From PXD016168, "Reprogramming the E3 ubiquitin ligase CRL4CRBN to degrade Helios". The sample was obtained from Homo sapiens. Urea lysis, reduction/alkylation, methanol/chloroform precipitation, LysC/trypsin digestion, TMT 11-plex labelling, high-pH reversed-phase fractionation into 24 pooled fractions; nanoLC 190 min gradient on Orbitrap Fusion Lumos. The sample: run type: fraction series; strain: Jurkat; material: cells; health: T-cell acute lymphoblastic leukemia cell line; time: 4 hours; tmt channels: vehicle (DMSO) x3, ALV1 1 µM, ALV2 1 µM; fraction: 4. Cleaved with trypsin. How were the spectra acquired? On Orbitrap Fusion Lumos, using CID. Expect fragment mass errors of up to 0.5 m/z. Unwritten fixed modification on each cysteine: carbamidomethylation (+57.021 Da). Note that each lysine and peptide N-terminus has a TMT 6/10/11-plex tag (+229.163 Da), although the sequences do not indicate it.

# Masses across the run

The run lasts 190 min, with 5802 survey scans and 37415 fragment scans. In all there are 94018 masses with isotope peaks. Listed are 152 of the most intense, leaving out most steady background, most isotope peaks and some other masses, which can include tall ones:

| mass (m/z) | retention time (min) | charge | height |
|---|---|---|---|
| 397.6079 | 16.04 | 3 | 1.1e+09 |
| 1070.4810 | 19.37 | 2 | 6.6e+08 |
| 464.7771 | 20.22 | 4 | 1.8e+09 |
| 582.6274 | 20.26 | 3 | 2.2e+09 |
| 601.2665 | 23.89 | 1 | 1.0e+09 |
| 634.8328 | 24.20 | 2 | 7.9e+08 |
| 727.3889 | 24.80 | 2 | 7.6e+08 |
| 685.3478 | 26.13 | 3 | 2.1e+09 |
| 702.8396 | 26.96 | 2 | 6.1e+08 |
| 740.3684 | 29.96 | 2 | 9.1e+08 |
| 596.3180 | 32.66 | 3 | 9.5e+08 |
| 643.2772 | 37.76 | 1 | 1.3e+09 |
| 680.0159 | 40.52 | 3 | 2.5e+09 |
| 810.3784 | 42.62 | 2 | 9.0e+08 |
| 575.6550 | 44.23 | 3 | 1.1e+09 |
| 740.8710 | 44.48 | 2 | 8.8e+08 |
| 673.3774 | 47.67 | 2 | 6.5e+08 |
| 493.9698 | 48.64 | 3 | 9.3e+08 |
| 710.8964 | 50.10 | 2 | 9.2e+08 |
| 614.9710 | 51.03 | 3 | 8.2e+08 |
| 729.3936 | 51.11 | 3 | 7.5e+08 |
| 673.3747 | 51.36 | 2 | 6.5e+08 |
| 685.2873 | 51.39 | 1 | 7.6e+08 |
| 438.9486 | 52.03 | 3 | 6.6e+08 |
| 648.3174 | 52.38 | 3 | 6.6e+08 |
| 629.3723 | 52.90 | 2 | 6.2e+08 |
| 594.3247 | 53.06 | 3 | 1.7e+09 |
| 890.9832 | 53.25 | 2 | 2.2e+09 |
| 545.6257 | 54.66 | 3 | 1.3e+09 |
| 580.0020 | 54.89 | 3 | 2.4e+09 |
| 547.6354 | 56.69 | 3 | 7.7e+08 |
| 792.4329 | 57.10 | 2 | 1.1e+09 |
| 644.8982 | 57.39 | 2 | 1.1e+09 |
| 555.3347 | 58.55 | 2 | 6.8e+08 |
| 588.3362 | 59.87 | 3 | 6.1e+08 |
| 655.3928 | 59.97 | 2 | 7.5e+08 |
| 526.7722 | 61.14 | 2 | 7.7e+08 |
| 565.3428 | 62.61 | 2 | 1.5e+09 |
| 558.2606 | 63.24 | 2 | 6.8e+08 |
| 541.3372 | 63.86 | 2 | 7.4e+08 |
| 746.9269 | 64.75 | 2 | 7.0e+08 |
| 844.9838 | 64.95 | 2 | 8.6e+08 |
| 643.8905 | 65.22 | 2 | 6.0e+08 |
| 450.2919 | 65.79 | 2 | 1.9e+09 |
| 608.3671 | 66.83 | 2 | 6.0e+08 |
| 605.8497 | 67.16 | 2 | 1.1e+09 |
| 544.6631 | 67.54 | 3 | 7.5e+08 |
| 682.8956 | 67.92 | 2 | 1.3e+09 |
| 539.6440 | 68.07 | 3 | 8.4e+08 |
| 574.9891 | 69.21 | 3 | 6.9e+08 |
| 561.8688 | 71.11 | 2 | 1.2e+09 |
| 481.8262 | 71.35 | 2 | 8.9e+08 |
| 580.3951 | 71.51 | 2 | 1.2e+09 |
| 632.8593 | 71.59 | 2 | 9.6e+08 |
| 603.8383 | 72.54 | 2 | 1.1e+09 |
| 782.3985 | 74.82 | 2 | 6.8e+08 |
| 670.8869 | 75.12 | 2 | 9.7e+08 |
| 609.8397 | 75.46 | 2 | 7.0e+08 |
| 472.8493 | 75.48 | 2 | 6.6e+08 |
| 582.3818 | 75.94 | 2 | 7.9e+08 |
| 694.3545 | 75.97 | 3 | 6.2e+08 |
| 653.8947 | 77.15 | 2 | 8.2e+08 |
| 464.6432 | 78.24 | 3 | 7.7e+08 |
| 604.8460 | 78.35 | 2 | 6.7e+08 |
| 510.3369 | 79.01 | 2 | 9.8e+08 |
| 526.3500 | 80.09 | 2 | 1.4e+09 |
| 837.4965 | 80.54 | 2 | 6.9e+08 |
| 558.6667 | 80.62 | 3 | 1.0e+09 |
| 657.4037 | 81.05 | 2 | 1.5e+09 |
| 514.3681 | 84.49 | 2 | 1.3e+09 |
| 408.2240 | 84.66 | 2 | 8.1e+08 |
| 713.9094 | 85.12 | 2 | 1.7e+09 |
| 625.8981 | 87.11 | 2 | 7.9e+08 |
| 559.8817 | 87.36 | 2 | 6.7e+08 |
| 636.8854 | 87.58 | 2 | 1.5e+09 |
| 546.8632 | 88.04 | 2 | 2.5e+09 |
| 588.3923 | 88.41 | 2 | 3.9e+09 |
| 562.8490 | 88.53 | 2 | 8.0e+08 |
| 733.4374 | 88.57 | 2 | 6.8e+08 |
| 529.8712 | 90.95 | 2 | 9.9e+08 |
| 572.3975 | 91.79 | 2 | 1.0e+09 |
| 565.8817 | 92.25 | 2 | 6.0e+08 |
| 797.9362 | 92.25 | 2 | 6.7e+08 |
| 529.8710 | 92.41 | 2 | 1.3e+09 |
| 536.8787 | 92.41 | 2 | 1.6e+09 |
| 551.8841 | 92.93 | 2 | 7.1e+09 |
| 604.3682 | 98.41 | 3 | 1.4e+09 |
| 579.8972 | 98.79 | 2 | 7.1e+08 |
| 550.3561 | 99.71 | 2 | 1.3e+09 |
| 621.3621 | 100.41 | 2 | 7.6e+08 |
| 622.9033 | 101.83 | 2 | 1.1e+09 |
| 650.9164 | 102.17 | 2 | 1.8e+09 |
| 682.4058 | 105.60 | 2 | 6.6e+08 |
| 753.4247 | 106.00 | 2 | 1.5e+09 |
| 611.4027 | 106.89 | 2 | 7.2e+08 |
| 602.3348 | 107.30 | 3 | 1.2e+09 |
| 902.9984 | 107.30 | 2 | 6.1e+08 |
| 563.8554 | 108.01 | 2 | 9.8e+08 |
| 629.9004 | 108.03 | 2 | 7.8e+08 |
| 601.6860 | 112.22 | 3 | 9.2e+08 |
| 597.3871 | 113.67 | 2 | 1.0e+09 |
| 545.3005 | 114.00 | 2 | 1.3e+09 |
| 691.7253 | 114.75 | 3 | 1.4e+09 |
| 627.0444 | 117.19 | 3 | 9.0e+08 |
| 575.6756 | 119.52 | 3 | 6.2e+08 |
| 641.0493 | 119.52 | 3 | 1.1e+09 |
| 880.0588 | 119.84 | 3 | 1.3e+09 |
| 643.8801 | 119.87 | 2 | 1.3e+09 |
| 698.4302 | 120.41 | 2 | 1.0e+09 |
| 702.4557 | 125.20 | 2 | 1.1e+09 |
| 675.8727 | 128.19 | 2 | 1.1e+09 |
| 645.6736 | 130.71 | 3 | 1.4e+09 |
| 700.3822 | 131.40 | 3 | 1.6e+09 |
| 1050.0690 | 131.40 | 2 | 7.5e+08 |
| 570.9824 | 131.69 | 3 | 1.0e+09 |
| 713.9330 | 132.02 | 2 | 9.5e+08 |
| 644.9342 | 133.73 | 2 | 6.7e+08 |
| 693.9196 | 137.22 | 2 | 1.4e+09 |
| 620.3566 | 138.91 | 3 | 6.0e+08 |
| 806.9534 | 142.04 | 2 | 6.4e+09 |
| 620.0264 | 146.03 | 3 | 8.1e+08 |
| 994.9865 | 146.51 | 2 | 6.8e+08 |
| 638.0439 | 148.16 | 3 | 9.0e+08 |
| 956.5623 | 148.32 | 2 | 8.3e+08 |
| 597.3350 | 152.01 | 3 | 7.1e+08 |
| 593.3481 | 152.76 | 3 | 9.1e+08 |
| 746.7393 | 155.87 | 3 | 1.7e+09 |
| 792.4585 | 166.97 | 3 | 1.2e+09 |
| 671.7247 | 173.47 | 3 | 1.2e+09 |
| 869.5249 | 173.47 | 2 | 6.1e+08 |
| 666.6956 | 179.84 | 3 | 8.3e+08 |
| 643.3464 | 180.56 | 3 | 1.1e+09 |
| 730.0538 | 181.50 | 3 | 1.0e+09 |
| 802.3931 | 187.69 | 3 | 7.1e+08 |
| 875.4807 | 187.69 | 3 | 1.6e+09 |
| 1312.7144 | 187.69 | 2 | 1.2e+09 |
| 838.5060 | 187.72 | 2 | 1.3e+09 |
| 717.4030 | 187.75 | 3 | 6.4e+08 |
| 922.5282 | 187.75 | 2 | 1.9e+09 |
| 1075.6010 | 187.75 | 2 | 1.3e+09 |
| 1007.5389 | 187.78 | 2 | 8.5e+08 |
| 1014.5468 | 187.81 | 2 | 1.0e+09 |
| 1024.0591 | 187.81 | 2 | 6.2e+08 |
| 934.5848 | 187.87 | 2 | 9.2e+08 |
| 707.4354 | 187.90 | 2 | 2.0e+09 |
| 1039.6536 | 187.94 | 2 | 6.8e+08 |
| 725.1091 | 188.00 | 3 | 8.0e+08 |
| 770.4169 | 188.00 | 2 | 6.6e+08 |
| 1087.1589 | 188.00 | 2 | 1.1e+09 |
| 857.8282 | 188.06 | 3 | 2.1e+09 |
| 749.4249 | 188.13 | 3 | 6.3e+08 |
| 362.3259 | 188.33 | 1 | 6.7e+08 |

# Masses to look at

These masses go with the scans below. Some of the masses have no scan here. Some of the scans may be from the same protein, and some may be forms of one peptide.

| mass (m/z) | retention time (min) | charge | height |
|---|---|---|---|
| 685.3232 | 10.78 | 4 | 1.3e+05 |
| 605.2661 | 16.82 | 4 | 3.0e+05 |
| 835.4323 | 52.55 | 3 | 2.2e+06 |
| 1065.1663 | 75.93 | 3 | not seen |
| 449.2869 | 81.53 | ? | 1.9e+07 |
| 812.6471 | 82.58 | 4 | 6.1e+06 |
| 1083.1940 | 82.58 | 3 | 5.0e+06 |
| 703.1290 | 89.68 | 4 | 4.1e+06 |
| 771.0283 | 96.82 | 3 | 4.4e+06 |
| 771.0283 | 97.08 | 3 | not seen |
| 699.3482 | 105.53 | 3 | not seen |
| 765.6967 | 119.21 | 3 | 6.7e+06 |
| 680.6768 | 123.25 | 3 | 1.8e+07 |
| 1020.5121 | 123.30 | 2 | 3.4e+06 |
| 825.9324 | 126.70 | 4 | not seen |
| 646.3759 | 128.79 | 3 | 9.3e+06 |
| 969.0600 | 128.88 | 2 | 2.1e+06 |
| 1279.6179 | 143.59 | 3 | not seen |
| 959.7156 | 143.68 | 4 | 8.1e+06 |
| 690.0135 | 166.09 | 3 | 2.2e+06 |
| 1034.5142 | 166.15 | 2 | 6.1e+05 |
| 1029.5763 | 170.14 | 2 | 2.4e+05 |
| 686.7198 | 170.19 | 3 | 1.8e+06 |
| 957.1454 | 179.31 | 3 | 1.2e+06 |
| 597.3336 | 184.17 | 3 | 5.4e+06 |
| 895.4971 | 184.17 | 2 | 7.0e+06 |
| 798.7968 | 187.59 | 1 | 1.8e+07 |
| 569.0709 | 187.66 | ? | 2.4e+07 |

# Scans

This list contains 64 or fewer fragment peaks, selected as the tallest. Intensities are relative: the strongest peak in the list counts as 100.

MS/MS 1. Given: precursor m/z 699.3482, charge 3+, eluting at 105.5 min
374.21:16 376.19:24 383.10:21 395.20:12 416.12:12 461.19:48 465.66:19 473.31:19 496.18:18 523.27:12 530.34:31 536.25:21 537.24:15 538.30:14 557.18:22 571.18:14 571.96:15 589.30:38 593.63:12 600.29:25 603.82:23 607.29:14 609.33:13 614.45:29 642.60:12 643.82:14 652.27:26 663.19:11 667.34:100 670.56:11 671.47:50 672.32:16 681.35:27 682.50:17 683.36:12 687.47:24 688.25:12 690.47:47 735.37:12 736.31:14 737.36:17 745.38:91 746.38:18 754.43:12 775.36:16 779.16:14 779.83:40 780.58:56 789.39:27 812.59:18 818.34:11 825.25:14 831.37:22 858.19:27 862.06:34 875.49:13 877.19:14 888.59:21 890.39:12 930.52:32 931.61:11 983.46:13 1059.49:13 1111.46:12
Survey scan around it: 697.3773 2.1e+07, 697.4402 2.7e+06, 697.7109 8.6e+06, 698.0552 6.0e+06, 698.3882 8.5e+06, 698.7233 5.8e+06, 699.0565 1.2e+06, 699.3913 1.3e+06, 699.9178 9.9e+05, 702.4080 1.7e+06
Peak labels: [(374.21, "y(3) +AQR"), (461.19, "y(4) +S"), (589.30, "y(5) +Q"), (775.36, "y(7) +SV"), (890.39, "y(8) +D"), (831.37, "b(6)"), (930.52, "b(7) +V"), (1059.49, "b(8) +E"), (530.34, "b(8)^2"), (603.82, "b(9)^2 +F"), (754.43, "b(12)^2 +DSV"), (818.34, "b(13)^2 +Q"), (862.06, "b(14)^2 +S"), (745.38, "b(12)-H2O^2"), (473.31, "a(3)"), (931.61, "b(7)+i")]
Peptide: N(deam)GVQAMVEFDSVQSAQR
Probability: 0.95
Lower-ranked matches: none close
Protein: Heterogeneous nuclear ribonucleoprotein L (HNRNPL, P14866)

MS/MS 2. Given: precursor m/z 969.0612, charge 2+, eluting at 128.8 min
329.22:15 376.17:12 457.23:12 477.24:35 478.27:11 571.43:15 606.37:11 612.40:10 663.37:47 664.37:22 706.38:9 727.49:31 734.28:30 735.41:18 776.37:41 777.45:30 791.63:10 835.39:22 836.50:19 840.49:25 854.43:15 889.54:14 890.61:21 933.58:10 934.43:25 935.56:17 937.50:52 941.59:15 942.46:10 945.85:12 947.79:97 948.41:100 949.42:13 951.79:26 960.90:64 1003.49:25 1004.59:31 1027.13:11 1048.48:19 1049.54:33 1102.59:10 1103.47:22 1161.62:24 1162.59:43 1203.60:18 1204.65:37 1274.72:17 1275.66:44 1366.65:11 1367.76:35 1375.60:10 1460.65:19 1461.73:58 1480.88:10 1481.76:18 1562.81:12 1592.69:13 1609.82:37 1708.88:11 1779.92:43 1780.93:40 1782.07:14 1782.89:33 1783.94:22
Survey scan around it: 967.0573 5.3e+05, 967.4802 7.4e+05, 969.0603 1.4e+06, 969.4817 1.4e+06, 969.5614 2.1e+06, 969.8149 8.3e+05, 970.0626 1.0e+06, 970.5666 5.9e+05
Peak labels: [(376.17, "y(1) +K"), (477.24, "y(2) +T"), (606.37, "y(3) +E"), (663.37, "y(4) +G"), (776.37, "y(5) +L"), (889.54, "y(6) +I"), (1003.49, "y(7) +N"), (1102.59, "y(8) +V"), (1203.60, "y(9) +T"), (1366.65, "y(10) +Y"), (1480.88, "y(11) +N"), (329.22, "b(1) +V"), (457.23, "b(2) +Q"), (571.43, "b(3) +N"), (734.28, "b(4) +Y"), (835.39, "b(5) +T"), (934.43, "b(6) +V"), (1048.48, "b(7) +N"), (1161.62, "b(8) +I"), (1274.72, "b(9) +L"), (1460.65, "b(11) +GE"), (706.38, "a(4)"), (960.90, "precursor-NH3^2"), (478.27, "y(2)+i"), (664.37, "y(4)+i"), (735.41, "b(4)+i"), (935.56, "b(6)+i")]
Peptide: VQNYTVNILGETK
Probability: 0.99
Lower-ranked matches: none close
Protein: Activity-dependent neuroprotector homeobox protein 2 (ADNP2, Q6IQ32)

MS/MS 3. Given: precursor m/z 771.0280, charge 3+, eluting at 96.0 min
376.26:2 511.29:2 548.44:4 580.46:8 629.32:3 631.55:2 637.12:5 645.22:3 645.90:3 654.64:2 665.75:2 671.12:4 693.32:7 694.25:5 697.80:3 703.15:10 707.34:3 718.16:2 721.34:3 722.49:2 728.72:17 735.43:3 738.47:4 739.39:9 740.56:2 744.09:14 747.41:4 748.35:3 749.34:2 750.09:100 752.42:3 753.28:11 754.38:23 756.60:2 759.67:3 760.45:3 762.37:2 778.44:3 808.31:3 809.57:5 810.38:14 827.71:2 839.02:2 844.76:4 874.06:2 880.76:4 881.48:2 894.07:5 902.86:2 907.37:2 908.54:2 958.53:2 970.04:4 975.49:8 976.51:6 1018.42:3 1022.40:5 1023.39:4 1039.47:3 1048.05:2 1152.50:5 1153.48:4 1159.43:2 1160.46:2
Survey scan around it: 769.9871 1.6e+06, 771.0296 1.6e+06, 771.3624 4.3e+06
Peak labels: [(693.32, "y(5)"), (808.31, "y(6) +D"), (907.37, "y(7) +V"), (1022.40, "y(8) +D"), (1159.43, "y(9) +H"), (580.46, "y(9)^2"), (881.48, "b(5)"), (1039.47, "b(7) +TG"), (1152.50, "b(8) +L"), (703.15, "b(10)^2 +HD"), (752.42, "b(11)^2 +V"), (810.38, "b(12)^2 +D"), (874.06, "b(13)^2 +Q"), (754.38, "a(4)"), (1153.48, "b(8)+i")]
Peptide: EM(ox)FEVTGLHDVDQGWM(ox)R
Probability: 0.99
Lower-ranked matches: none close
Protein: Chitinase domain-containing protein 1 (CHID1, Q9BWS9)

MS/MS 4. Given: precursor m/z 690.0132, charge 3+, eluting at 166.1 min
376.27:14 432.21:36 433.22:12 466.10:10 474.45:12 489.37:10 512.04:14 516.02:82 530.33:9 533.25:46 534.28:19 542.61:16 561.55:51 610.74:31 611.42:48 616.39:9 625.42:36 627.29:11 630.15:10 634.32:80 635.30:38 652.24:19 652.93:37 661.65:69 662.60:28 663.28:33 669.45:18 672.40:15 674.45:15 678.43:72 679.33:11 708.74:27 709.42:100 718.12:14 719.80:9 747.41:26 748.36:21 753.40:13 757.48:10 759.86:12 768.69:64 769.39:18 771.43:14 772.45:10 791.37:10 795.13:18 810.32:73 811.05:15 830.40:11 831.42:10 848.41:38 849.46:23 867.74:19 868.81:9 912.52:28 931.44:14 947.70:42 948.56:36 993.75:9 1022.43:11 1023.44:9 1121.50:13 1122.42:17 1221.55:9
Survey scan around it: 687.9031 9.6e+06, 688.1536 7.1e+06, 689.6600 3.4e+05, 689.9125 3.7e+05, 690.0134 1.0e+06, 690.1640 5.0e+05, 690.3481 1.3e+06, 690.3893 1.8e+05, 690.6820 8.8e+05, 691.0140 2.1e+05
Peak labels: [(432.21, "y(4)"), (533.25, "y(5) +T"), (634.32, "y(6) +T"), (848.41, "y(8) +TL"), (474.45, "y(9)^2 +V"), (616.39, "b(4)"), (1022.43, "b(7) +MDC"), (1121.50, "b(8) +V"), (561.55, "b(8)^2"), (610.74, "b(9)^2 +V"), (768.69, "b(12)^2 +TLT"), (947.70, "b(16)^2"), (661.65, "y(12)^2 or b(10)^2"), (718.12, "b(11)^2 or y(13)-H2O^2"), (747.41, "y(7) or b(5)"), (433.22, "y(4)+i"), (534.28, "y(5)+i"), (635.30, "y(6)+i"), (849.46, "y(8)+i"), (1023.44, "b(7)+i")]
Peptide: LASDMDCVVTLTTDAAR
Probability: 0.99
Lower-ranked matches: none close
Protein: Structural maintenance of chromosomes flexible hinge domain-containing protein 1 (SMCHD1, A6NHR9)

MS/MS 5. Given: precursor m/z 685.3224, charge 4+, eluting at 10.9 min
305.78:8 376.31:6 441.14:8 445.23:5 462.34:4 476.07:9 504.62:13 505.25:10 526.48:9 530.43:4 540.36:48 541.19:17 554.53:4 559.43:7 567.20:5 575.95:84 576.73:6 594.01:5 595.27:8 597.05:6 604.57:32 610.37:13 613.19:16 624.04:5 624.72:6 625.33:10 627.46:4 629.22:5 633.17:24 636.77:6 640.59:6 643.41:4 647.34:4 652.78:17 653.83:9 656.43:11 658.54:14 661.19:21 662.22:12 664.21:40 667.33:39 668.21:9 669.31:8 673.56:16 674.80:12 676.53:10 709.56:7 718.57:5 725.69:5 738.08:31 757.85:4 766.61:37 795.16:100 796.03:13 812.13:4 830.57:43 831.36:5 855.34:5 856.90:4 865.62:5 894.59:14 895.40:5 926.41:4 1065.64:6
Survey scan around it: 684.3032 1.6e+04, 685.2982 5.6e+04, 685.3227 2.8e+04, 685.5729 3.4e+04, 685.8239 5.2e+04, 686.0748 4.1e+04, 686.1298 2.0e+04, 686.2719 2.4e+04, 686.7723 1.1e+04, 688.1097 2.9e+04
Peak labels: [(376.31, "y(1) +K"), (610.37, "y(3) +PH"), (305.78, "y(3)^2"), (725.69, "y(4) +D"), (795.16, "y(14)^2"), (830.57, "y(15)^2 +A"), (894.59, "y(17)^2 +GA"), (658.54, "y(20)^3 +GGA"), (766.61, "b(8)"), (540.36, "b(13)^2"), (575.95, "b(14)^2 +A"), (604.57, "b(15)^2 +G"), (633.17, "b(16)^2 +G"), (718.57, "b(19)^2 +GGG"), (738.08, "y(12)^2 or b(20)-H2O^2")]
Peptide: HGGGGGGGGGAGAAGGGGGGENYDDPHK
Probability: 0.99
Lower-ranked matches: none close
Protein: Heterogeneous nuclear ribonucleoprotein L (HNRNPL, P14866)

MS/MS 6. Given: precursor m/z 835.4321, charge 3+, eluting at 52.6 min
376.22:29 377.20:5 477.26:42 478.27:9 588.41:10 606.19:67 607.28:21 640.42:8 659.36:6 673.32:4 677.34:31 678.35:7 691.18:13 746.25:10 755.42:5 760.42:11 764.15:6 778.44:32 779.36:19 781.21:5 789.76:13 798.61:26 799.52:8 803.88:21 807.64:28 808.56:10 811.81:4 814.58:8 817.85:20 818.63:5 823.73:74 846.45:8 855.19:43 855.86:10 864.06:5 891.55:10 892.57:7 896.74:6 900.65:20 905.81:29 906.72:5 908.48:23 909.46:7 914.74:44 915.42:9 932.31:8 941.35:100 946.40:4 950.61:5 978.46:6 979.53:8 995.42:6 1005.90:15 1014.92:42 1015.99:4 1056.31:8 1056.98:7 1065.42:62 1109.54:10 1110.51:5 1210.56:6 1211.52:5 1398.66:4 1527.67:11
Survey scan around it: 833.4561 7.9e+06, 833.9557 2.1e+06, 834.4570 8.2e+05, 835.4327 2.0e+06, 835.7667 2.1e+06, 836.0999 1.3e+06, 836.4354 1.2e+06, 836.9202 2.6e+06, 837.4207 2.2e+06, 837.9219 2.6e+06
Peak labels: [(376.22, "y(1) +K"), (477.26, "y(2) +T"), (677.34, "y(4) +AE"), (778.44, "y(5) +T"), (891.55, "y(6) +L"), (978.46, "y(7) +S"), (908.48, "b(6)"), (995.42, "b(7) +S"), (1109.54, "b(8) +N"), (1210.56, "b(9) +T"), (1398.66, "b(11) +ST"), (807.64, "b(13)^2 +QS"), (864.06, "b(14)^2 +L"), (914.74, "b(15)^2 +T"), (1014.92, "b(17)^2 +AE"), (1065.42, "b(18)^2 +T"), (659.36, "y(4)-H2O"), (760.42, "y(5)-H2O"), (846.45, "y(14)-H2O^2"), (640.42, "b(10)-H2O^2"), (606.19, "y(3) or b(9)^2"), (798.61, "b(13)-H2O^2 or y(13)^2"), (855.19, "y(14)^2 or b(14)-H2O^2"), (1005.90, "b(17)-H2O^2 or b(17)-NH3^2"), (377.20, "y(1)+i"), (478.27, "y(2)+i"), (678.35, "y(4)+i"), (779.36, "y(5)+i"), (892.57, "y(6)+i"), (909.46, "b(6)+i"), (1110.51, "b(8)+i"), (1211.52, "b(9)+i")]
Peptide: TTM(ox)ESISNTSTQSLTAETK
Probability: 0.99
Lower-ranked matches: none close
Protein: TATA element modulatory factor (TMF1, P82094)

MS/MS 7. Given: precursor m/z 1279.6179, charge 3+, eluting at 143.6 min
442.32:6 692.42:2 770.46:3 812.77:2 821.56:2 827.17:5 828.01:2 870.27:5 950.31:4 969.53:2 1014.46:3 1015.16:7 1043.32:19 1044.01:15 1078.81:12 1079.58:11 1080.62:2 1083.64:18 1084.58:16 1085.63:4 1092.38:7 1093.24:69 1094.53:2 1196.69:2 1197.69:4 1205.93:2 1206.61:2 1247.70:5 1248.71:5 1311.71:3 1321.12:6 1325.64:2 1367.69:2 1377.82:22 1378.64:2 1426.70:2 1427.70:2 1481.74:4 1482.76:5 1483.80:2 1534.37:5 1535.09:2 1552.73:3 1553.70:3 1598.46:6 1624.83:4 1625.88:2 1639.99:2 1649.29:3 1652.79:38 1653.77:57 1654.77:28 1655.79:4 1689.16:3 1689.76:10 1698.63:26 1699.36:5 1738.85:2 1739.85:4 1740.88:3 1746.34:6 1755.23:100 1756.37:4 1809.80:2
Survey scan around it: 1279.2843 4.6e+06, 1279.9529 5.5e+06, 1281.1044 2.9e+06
Peak labels: no assignments
Peptide: no peptide assigned

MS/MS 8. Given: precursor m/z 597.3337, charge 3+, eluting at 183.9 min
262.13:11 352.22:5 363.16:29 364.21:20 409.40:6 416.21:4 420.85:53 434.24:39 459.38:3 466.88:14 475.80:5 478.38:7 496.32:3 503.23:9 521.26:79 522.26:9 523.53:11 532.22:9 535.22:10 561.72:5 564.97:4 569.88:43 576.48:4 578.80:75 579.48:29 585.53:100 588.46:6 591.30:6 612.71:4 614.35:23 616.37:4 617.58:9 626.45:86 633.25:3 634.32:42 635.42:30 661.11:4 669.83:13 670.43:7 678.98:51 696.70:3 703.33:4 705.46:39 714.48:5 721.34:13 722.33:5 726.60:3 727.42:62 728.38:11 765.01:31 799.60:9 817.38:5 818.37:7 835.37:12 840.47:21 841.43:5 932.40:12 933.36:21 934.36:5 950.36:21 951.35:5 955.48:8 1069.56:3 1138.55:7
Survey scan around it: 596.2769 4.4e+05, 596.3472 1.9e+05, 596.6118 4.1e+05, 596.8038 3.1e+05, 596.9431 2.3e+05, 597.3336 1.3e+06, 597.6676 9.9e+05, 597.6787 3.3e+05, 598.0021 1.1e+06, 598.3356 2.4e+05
Peak labels: [(262.13, "y(2) +SR"), (363.16, "y(3) +T"), (434.24, "y(4) +A"), (521.26, "y(5) +S"), (634.32, "y(6) +L"), (721.34, "y(7) +S"), (835.37, "y(8) +N"), (950.36, "y(9) +D"), (475.80, "y(9)^2"), (532.22, "y(10)^2 +I"), (614.35, "b(4)"), (727.42, "b(5) +L"), (840.47, "b(6) +I"), (420.85, "b(6)^2"), (955.48, "b(7) +D"), (478.38, "b(7)^2"), (1069.56, "b(8) +N"), (535.22, "b(8)^2"), (578.80, "b(9)^2 +S"), (678.98, "b(11)^2 +LS"), (714.48, "b(12)^2 +A"), (765.01, "b(13)^2 +T"), (416.21, "y(4)-H2O"), (503.23, "y(5)-H2O"), (616.37, "y(6)-H2O"), (703.33, "y(7)-H2O"), (352.22, "y(7)-H2O^2"), (817.38, "y(8)-H2O"), (818.37, "y(8)-NH3"), (932.40, "y(9)-H2O"), (933.36, "y(9)-NH3"), (466.88, "y(9)-H2O^2"), (1138.55, "b(9)-H2O"), (569.88, "b(9)-H2O^2"), (626.45, "b(10)-H2O^2"), (669.83, "b(11)-H2O^2"), (705.46, "b(12)-H2O^2"), (799.60, "b(14)-H2O^2"), (522.26, "y(5)+i"), (722.33, "y(7)+i"), (728.38, "b(5)+i"), (841.43, "b(6)+i"), (934.36, "y(9)-NH3+i"), (951.35, "y(9)+i")]
Peptide: ALAELIDNSLSATSR
Probability: 0.99
Lower-ranked matches: none close
Protein: Structural maintenance of chromosomes flexible hinge domain-containing protein 1 (SMCHD1, A6NHR9)

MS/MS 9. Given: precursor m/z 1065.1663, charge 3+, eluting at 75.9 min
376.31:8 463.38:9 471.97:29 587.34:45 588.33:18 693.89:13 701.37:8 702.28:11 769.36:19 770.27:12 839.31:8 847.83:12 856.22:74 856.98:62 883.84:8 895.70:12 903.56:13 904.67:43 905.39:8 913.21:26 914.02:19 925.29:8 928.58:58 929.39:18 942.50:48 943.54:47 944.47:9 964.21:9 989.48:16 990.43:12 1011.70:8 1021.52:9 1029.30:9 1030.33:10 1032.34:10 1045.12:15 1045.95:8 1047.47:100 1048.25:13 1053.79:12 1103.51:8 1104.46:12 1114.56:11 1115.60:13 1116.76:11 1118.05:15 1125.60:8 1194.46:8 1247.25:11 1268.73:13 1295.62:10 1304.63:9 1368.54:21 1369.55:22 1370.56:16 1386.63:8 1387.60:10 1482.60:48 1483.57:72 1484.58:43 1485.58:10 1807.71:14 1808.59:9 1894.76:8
Peak labels: [(376.31, "y(1) +K"), (587.34, "y(3) +PN"), (701.37, "y(4) +N"), (942.50, "y(7) +PGS"), (471.97, "y(7)^2"), (1114.56, "y(9) +GD"), (1386.63, "y(12) +SGQ"), (693.89, "y(12)^2"), (856.22, "y(15)^2 +PNL"), (913.21, "y(16)^2 +N"), (1045.12, "y(18)^2 +YT"), (1369.55, "b(9)"), (1483.57, "b(10) +N"), (847.83, "b(12)^2 +PN"), (1807.71, "b(13) +L"), (904.67, "b(13)^2"), (1894.76, "b(14) +S"), (1247.25, "b(21)^2"), (1194.46, "b(20)-H2O^2"), (1370.56, "b(9)+i"), (1484.58, "b(10)+i"), (1808.59, "b(13)+i")]
Peptide: N(deam)DQDTWDYTNPNLSGQGDPGSNPNK
Probability: 0.35
Lower-ranked matches: NDQDTWDYTNPN(deam)LSGQGDPGSNPNK (0.25); NDQDTWDYTN(deam)PNLSGQGDPGSNPNK (0.20); NDQDTWDYTNPNLSGQGDPGSNPNK via the M+1 peak (0.05)
Protein: Heterogeneous nuclear ribonucleoprotein L (HNRNPL, P14866)

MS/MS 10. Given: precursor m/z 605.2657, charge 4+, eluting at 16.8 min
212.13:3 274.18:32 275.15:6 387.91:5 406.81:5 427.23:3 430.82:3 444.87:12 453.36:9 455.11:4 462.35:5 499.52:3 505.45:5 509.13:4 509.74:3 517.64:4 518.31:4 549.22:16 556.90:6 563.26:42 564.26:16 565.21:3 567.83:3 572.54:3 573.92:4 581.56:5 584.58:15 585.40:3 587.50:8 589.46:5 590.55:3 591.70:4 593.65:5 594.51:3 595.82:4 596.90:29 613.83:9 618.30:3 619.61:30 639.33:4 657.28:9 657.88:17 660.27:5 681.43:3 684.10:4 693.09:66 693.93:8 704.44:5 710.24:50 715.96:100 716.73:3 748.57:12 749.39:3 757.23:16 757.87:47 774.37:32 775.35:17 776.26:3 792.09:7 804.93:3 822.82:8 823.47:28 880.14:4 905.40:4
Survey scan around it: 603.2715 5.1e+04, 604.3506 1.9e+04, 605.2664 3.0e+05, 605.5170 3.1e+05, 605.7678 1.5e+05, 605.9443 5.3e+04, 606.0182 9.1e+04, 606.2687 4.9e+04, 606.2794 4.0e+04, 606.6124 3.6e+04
Peak labels: [(274.18, "y(2) +VR"), (618.30, "y(5) +NDD"), (556.90, "y(9)^2"), (657.28, "y(11)^2 +NS"), (693.09, "y(12)^2 +A"), (822.82, "y(14)^2 +ME"), (549.22, "y(14)^3"), (619.61, "y(16)^3 +PN"), (563.26, "b(3) +MSD"), (660.27, "b(4) +P"), (774.37, "b(5) +N"), (905.40, "b(6) +M"), (453.36, "b(6)^2"), (715.96, "b(17)^3"), (757.23, "y(13)^2 or b(5)-NH3"), (564.26, "b(3)+i"), (775.35, "b(5)+i")]
Peptide: MSDPNMEANSHYGHNDDVR
Probability: 0.99
Lower-ranked matches: none close
Protein: Platelet endothelial cell adhesion molecule (PECAM1, P16284)

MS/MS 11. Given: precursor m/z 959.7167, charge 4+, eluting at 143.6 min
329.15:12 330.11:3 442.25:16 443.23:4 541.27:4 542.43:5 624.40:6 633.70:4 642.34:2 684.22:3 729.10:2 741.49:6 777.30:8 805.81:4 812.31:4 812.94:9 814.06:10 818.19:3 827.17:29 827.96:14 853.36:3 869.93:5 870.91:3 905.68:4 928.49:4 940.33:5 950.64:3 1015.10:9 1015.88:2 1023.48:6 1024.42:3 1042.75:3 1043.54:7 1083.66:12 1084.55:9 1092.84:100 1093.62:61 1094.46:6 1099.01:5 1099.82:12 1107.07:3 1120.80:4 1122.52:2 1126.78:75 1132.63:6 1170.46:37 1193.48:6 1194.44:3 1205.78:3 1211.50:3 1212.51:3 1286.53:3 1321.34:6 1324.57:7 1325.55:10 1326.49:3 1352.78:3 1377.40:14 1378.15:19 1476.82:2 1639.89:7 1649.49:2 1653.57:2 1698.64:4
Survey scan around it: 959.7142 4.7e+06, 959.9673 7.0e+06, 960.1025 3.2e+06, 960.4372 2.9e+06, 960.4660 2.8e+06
Peak labels: [(329.15, "y(3) +PGR"), (442.25, "y(4) +L"), (541.27, "y(5) +V"), (642.34, "y(6) +T"), (1083.66, "y(10)"), (542.43, "y(10)^2"), (827.17, "y(15)^2"), (1107.07, "y(20)^2"), (950.64, "b(6)"), (741.49, "b(11)^2"), (869.93, "b(14)^2 +AAD"), (1092.84, "b(18)^2"), (1205.78, "b(20)^2 +PE"), (1377.40, "b(23)^2 +DDL"), (624.40, "y(6)-H2O"), (1084.55, "y(10)+i")]
Peptide: LHIVEEESVTDAADCEGVPEDDLPTDQTVLPGR
Probability: 0.99
Lower-ranked matches: none close
Protein: Zinc finger E-box-binding homeobox 1 (ZEB1, P37275)

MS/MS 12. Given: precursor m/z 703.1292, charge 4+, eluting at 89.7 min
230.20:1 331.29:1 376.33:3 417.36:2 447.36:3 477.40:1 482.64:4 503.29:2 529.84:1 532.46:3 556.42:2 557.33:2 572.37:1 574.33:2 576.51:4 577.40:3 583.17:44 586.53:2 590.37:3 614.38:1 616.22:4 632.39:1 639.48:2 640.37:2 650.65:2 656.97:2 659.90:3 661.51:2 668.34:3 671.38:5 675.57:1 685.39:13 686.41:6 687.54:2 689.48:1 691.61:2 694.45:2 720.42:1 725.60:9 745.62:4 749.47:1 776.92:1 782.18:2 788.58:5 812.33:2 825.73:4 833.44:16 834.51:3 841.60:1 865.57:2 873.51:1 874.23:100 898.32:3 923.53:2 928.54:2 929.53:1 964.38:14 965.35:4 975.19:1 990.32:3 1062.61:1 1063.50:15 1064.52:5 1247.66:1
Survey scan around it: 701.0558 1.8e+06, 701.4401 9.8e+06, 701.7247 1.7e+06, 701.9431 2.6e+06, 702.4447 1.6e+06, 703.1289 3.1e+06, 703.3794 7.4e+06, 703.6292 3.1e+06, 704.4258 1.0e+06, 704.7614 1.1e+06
Peak labels: [(376.33, "y(1) +K"), (447.36, "y(2) +A"), (576.51, "y(3) +E"), (656.97, "y(9)^2"), (725.60, "y(10)^2 +H"), (825.73, "y(12)^2 +SI"), (874.23, "y(13)^2 +P"), (583.17, "y(13)^3"), (590.37, "b(4)"), (833.44, "b(7) +AGD"), (964.38, "b(8) +M"), (1063.50, "b(9) +V"), (1247.66, "b(11) +PS"), (671.38, "y(4)-H2O"), (928.54, "y(6)-H2O"), (834.51, "b(7)+i"), (929.53, "y(6)-H2O+i"), (965.35, "b(8)+i"), (1064.52, "b(9)+i")]
Peptide: SGESAGDMVPSIHRPLEQLEAK
Probability: 0.99
Lower-ranked matches: none close
Protein: Nck-associated protein 5-like (NCKAP5L, Q9HCH0)

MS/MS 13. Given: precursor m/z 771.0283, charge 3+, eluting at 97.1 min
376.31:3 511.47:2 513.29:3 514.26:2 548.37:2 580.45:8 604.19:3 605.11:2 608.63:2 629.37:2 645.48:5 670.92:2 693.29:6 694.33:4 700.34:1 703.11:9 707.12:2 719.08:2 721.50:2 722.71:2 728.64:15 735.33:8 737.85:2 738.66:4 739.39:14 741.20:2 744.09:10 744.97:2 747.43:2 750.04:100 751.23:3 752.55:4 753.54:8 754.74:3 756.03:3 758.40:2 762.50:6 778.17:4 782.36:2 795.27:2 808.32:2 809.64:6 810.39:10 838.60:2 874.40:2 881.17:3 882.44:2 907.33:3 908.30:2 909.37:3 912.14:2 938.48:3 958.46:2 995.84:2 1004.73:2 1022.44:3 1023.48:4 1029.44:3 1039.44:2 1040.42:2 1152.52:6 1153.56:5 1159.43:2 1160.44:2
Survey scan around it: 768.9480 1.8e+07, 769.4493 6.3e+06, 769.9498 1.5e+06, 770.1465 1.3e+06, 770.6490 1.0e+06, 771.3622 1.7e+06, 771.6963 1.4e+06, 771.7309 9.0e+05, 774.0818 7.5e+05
Same precursor as scan 3. Shared peaks include that scan's b(10)^2, b(11)^2, y(5), y(6), y(7), y(8), y(9) and y(9)^2.
Peak labels: [(693.29, "y(5)"), (808.32, "y(6) +D"), (907.33, "y(7) +V"), (1022.44, "y(8) +D"), (1159.43, "y(9) +H"), (580.45, "y(9)^2"), (782.36, "b(4)"), (1039.44, "b(7) +VTG"), (1152.52, "b(8) +L"), (645.48, "b(9)^2 +H"), (703.11, "b(10)^2 +D"), (752.55, "b(11)^2 +V")]
Peptide: EM(ox)FEVTGLHDVDQGWM(ox)R
Probability: 0.99
Lower-ranked matches: none close
Protein: Chitinase domain-containing protein 1 (CHID1, Q9BWS9)

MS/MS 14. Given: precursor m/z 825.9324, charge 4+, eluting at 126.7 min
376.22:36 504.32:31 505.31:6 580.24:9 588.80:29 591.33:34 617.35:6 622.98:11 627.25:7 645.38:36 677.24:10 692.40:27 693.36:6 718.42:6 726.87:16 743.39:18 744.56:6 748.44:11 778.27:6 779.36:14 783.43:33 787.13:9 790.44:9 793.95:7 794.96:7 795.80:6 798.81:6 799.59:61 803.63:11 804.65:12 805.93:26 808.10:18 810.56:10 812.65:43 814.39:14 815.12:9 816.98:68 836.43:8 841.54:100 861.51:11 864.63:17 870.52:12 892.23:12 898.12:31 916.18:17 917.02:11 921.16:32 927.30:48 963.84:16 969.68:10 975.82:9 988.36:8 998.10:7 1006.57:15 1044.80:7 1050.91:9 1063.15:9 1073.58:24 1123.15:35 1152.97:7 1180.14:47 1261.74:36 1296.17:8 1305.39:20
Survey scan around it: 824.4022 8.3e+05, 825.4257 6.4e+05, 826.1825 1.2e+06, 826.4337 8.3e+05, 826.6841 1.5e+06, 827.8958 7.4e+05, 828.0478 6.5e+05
Peak labels: [(376.22, "y(1) +K"), (504.32, "y(2) +Q"), (591.33, "y(3) +S"), (692.40, "y(4) +T"), (779.36, "y(5) +S"), (804.65, "y(12)^2"), (617.35, "y(15)^3 +IAG"), (1006.57, "y(16)^2 +Y"), (1063.15, "y(17)^2 +I"), (677.24, "b(4)"), (748.44, "b(5) +A"), (1073.58, "b(18)^2"), (1123.15, "b(19)^2 +V"), (1180.14, "b(20)^2 +N"), (1261.74, "b(21)^2 +Y"), (1305.39, "b(22)^2 +S"), (1296.17, "b(22)-H2O^2"), (916.18, "b(15)^2 or y(15)-H2O^2"), (505.31, "y(2)+i"), (693.36, "y(4)+i")]
Peptide: AVNYAADNQIYIAGHPAFVNYSTSQK
Probability: 0.99
Lower-ranked matches: none close
Protein: Heterogeneous nuclear ribonucleoprotein L (HNRNPL, P14866)

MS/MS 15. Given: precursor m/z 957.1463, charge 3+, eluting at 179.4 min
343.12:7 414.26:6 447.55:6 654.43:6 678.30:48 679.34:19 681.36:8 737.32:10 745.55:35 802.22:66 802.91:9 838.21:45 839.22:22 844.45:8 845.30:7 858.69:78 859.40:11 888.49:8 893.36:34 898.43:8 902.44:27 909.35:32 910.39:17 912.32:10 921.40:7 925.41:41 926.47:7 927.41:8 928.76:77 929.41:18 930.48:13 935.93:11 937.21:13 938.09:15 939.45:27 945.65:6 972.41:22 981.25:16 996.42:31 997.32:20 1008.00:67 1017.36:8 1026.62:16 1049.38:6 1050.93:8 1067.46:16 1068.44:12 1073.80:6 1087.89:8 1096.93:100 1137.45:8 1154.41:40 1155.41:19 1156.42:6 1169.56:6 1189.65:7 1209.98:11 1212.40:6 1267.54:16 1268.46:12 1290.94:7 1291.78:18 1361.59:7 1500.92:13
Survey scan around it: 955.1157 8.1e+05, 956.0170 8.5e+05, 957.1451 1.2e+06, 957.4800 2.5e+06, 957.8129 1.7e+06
Peak labels: [(678.30, "y(5)"), (838.21, "y(6) +C"), (909.35, "y(7) +A"), (996.42, "y(8) +S"), (1067.46, "y(9) +A"), (1154.41, "y(10) +S"), (1267.54, "y(11) +L"), (654.43, "b(4)"), (898.43, "b(6) +LM"), (1026.62, "b(7) +Q"), (1361.59, "b(10) +TSF"), (681.36, "b(10)^2"), (745.55, "b(11)^2 +Q"), (802.22, "b(12)^2 +L"), (858.69, "b(13)^2 +L"), (902.44, "b(14)^2 +S"), (981.25, "b(16)^2 +AS"), (1096.93, "b(18)^2 +AC"), (1209.98, "b(20)^2 +PE"), (1049.38, "y(9)-H2O"), (1137.45, "y(10)-NH3"), (928.76, "b(15)-H2O^2"), (1008.00, "b(17)-H2O^2 or b(17)-NH3^2"), (679.34, "y(5)+i"), (839.22, "y(6)+i"), (910.39, "y(7)+i"), (997.32, "y(8)+i"), (1068.44, "y(9)+i"), (1155.41, "y(10)+i"), (1268.46, "y(11)+i")]
Peptide: SSLHLMQTSFQLLSASACPEYNR
Probability: 0.99
Lower-ranked matches: none close
Protein: TATA element modulatory factor (TMF1, P82094)

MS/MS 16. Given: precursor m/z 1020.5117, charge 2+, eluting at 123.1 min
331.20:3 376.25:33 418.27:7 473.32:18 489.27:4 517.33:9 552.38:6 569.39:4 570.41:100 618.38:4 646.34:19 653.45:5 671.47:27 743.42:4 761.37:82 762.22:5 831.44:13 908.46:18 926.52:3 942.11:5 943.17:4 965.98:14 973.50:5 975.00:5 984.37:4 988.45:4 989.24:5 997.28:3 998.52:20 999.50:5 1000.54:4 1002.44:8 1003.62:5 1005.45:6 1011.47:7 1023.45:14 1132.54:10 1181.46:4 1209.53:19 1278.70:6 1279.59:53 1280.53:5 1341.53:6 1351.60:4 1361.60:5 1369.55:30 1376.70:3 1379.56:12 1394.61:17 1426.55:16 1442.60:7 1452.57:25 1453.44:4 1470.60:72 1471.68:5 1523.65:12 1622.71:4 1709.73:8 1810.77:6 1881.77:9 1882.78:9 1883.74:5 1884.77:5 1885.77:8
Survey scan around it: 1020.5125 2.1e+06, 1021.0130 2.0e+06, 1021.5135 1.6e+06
Peak labels: [(376.25, "y(1) +K"), (473.32, "y(2) +P"), (570.41, "y(3) +P"), (671.47, "y(4) +T"), (831.44, "y(5) +C"), (1132.54, "y(7) +DW"), (1279.59, "y(8) +F"), (1394.61, "y(9) +D"), (1523.65, "y(10) +E"), (1622.71, "y(11) +V"), (1709.73, "y(12) +S"), (331.20, "b(1) +T"), (418.27, "b(2) +S"), (517.33, "b(3) +V"), (646.34, "b(4) +E"), (761.37, "b(5) +D"), (908.46, "b(6) +F"), (1023.45, "b(7) +D"), (1209.53, "b(8) +W"), (1369.55, "b(9) +C"), (1470.60, "b(10) +T"), (552.38, "y(3)-H2O"), (653.45, "y(4)-H2O"), (1376.70, "y(9)-H2O"), (743.42, "b(5)-H2O"), (1005.45, "b(7)-H2O"), (1351.60, "b(9)-H2O"), (1452.57, "b(10)-H2O"), (489.27, "a(3)"), (618.38, "a(4)"), (1181.46, "a(8)"), (1341.53, "a(9)"), (1442.60, "a(10)"), (1011.47, "precursor-H2O^2"), (762.22, "b(5)+i"), (1280.53, "y(8)+i"), (1453.44, "b(10)-H2O+i"), (1471.68, "b(10)+i")]
Peptide: TSVEDFDWCTPPK
Probability: 0.99
Lower-ranked matches: none close
Protein: Structural maintenance of chromosomes flexible hinge domain-containing protein 1 (SMCHD1, A6NHR9)

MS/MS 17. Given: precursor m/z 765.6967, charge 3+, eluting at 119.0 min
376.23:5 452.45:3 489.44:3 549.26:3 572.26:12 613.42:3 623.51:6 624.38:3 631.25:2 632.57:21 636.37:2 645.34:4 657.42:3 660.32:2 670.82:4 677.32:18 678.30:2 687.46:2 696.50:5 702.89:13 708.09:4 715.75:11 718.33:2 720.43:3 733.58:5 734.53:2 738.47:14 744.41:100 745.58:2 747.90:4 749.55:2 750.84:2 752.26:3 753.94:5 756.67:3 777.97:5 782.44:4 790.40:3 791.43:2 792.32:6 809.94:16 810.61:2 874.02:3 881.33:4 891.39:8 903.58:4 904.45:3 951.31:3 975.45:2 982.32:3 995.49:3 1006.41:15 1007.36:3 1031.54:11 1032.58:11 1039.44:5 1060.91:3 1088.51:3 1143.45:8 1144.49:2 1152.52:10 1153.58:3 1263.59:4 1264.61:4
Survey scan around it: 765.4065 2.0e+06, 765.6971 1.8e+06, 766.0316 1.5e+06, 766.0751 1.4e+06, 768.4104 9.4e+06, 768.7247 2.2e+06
Compared with scan 3, the neutral mass is about 15.99 Da lighter. Shared peaks include that scan's b(5), b(7), b(8), b(10)^2, b(12)^2 and b(13)^2. Moved by the same mass: that scan's y(5) to 677.32, y(6) to 792.32, y(7) to 891.39, y(8) to 1006.41, y(9) to 1143.45.
Peak labels: [(549.26, "y(4)"), (677.32, "y(5) +Q"), (792.32, "y(6) +D"), (891.39, "y(7) +V"), (1006.41, "y(8) +D"), (1143.45, "y(9) +H"), (572.26, "y(9)^2"), (657.42, "y(11)^2 +GL"), (782.44, "b(4)"), (881.33, "b(5) +V"), (1039.44, "b(7) +TG"), (1152.52, "b(8) +L"), (645.34, "b(9)^2 +H"), (702.89, "b(10)^2 +D"), (809.94, "b(12)^2 +VD"), (874.02, "b(13)^2 +Q"), (995.49, "b(15)^2 +GW"), (678.30, "y(5)+i"), (1007.36, "y(8)+i"), (1144.49, "y(9)+i"), (1153.58, "b(8)+i")]
Peptide: EM(ox)FEVTGLHDVDQGWMR
Probability: 0.99
Lower-ranked matches: none close
Protein: Chitinase domain-containing protein 1 (CHID1, Q9BWS9)

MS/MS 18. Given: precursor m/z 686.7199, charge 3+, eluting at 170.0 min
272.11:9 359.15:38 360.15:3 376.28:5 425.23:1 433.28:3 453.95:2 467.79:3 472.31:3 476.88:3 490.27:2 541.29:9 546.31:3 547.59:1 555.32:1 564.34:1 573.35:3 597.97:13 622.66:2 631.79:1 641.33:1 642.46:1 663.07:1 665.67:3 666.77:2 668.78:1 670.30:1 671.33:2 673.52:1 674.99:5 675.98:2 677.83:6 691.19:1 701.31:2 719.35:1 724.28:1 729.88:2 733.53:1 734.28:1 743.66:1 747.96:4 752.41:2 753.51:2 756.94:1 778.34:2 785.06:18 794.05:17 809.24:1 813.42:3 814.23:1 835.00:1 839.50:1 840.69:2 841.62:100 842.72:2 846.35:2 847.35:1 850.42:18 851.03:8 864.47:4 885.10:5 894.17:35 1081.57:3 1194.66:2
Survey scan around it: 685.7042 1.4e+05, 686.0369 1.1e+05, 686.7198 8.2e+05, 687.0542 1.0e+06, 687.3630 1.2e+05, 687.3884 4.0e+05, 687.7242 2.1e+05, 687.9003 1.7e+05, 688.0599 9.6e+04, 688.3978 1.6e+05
Peak labels: [(272.11, "y(2) +PR"), (359.15, "y(3) +S"), (472.31, "y(4) +L"), (573.35, "y(5) +T"), (864.47, "y(7) +YQ"), (851.03, "y(15)^2"), (752.41, "b(5)"), (1081.57, "b(8) +SLE"), (541.29, "b(8)^2"), (1194.66, "b(9) +I"), (597.97, "b(9)^2"), (794.05, "b(12)^2 +YQT"), (850.42, "b(13)^2 +L"), (894.17, "b(14)^2 +S"), (785.06, "b(12)-H2O^2"), (841.62, "b(13)-H2O^2"), (885.10, "b(14)-H2O^2"), (360.15, "y(3)+i")]
Peptide: QSPPLSLEIYQTLSPR
Probability: 0.99
Lower-ranked matches: none close
Protein: Stromal interaction molecule 2 (STIM2, Q9P246)

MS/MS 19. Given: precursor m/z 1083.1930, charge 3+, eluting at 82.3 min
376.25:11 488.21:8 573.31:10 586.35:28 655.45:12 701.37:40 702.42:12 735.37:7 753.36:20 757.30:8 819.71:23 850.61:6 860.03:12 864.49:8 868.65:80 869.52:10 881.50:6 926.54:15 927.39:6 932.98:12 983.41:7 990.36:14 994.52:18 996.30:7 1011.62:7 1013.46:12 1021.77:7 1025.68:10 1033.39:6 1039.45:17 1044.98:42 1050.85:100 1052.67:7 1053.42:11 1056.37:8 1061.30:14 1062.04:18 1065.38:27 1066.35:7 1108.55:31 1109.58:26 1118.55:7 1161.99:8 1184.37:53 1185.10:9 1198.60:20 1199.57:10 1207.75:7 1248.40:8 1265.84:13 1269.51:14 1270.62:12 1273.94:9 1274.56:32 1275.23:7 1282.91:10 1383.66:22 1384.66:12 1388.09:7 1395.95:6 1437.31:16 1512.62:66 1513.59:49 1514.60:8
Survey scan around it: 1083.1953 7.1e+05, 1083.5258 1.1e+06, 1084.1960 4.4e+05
Peak labels: [(376.25, "y(1) +K"), (586.35, "y(3) +PL"), (753.36, "y(4) +S(ph)"), (881.50, "y(5) +Q"), (994.52, "y(6) +L"), (1108.55, "y(7) +N"), (1207.75, "y(8) +V"), (868.65, "y(13)^2"), (932.98, "y(14)^2 +E"), (990.36, "y(15)^2 +N"), (1025.68, "y(16)^2 +A"), (1161.99, "y(19)^2 +SAN"), (1274.56, "y(21)^2 +PQ"), (573.31, "b(3) +NND"), (701.37, "b(4) +Q"), (926.54, "b(6) +PQ"), (1013.46, "b(7) +S"), (1198.60, "b(9) +AN"), (1269.51, "b(10) +A"), (1383.66, "b(11) +N"), (1512.62, "b(12) +E"), (757.30, "b(12)^2"), (1184.37, "b(20)^2"), (655.45, "y(4)-H3PO4"), (735.37, "y(4)-H2O"), (864.49, "y(5)-NH3"), (1033.39, "y(17)-H3PO4^2"), (1388.09, "b(24)-H3PO4^2"), (819.71, "y(13)-H3PO4^2 or y(12)^2"), (1050.85, "precursor-H3PO4^3"), (702.42, "b(4)+i"), (927.39, "b(6)+i"), (1109.58, "y(7)+i"), (1199.57, "b(9)+i"), (1270.62, "b(10)+i"), (1384.66, "b(11)+i"), (1513.59, "b(12)+i")]
Peptide: NNDQPQSANANEPQDSTVNLQS(ph)PLK
Probability: 0.99
Lower-ranked matches: none close
Protein: Zinc finger E-box-binding homeobox 1 (ZEB1, P37275)

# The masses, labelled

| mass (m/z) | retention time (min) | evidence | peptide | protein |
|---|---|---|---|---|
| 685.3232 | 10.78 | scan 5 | HGGGGGGGGGAGAAGGGGGGENYDDPHK | HNRNPL |
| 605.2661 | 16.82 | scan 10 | MSDPNMEANSHYGHNDDVR | PECAM1 |
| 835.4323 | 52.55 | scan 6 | TTM(ox)ESISNTSTQSLTAETK | TMF1 |
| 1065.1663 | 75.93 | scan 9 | N(deam)DQDTWDYTNPNLSGQGDPGSNPNK (modification uncertain) | HNRNPL |
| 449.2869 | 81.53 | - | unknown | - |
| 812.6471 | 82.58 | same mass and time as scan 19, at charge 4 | NNDQPQSANANEPQDSTVNLQS(ph)PLK | ZEB1 |
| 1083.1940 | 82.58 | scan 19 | NNDQPQSANANEPQDSTVNLQS(ph)PLK | ZEB1 |
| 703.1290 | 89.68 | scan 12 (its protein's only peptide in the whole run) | SGESAGDMVPSIHRPLEQLEAK | NCKAP5L (rests on one peptide) |
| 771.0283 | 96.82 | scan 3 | EM(ox)FEVTGLHDVDQGWM(ox)R | CHID1 |
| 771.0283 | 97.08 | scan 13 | EM(ox)FEVTGLHDVDQGWM(ox)R | CHID1 |
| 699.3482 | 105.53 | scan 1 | N(deam)GVQAMVEFDSVQSAQR | HNRNPL |
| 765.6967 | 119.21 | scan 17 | EM(ox)FEVTGLHDVDQGWMR | CHID1 |
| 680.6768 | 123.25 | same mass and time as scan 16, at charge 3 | TSVEDFDWCTPPK | SMCHD1 |
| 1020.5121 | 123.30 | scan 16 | TSVEDFDWCTPPK | SMCHD1 |
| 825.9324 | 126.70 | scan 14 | AVNYAADNQIYIAGHPAFVNYSTSQK | HNRNPL |
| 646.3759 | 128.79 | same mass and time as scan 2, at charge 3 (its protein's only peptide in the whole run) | VQNYTVNILGETK | ADNP2 (rests on one peptide) |
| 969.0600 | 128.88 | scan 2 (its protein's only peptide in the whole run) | VQNYTVNILGETK | ADNP2 (rests on one peptide) |
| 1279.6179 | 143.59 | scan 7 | unknown | - |
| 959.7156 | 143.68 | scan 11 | LHIVEEESVTDAADCEGVPEDDLPTDQTVLPGR | ZEB1 |
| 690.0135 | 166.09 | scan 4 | LASDMDCVVTLTTDAAR | SMCHD1 |
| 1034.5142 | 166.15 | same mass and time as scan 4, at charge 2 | LASDMDCVVTLTTDAAR | SMCHD1 |
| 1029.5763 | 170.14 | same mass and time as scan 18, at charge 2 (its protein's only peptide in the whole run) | QSPPLSLEIYQTLSPR | STIM2 (rests on one peptide) |
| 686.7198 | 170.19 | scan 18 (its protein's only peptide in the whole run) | QSPPLSLEIYQTLSPR | STIM2 (rests on one peptide) |
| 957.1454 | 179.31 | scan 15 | SSLHLMQTSFQLLSASACPEYNR | TMF1 |
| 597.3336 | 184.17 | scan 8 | ALAELIDNSLSATSR | SMCHD1 |
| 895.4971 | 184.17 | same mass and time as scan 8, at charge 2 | ALAELIDNSLSATSR | SMCHD1 |
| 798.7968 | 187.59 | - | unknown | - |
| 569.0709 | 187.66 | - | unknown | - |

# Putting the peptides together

- Scans 1, 5, 9 and 14: 4 peptides of Heterogeneous nuclear ribonucleoprotein L (HNRNPL, P14866). These scans cover residues 70-97, 153-178, 230-246 and 278-302 of its 589 residues.
- Scans 4, 8 and 16: 3 peptides of Structural maintenance of chromosomes flexible hinge domain-containing protein 1 (SMCHD1, A6NHR9). These scans cover residues 144-158, 484-496 and 1745-1761 of its 2005 residues.
- Scans 6 and 15: 2 peptides of TATA element modulatory factor (TMF1, P82094). These scans cover residues 205-223 and 284-306 of its 1093 residues.
- Scans 11 and 19: 2 peptides of Zinc finger E-box-binding homeobox 1 (ZEB1, P37275). These scans cover residues 39-71 and 658-682 of its 1124 residues.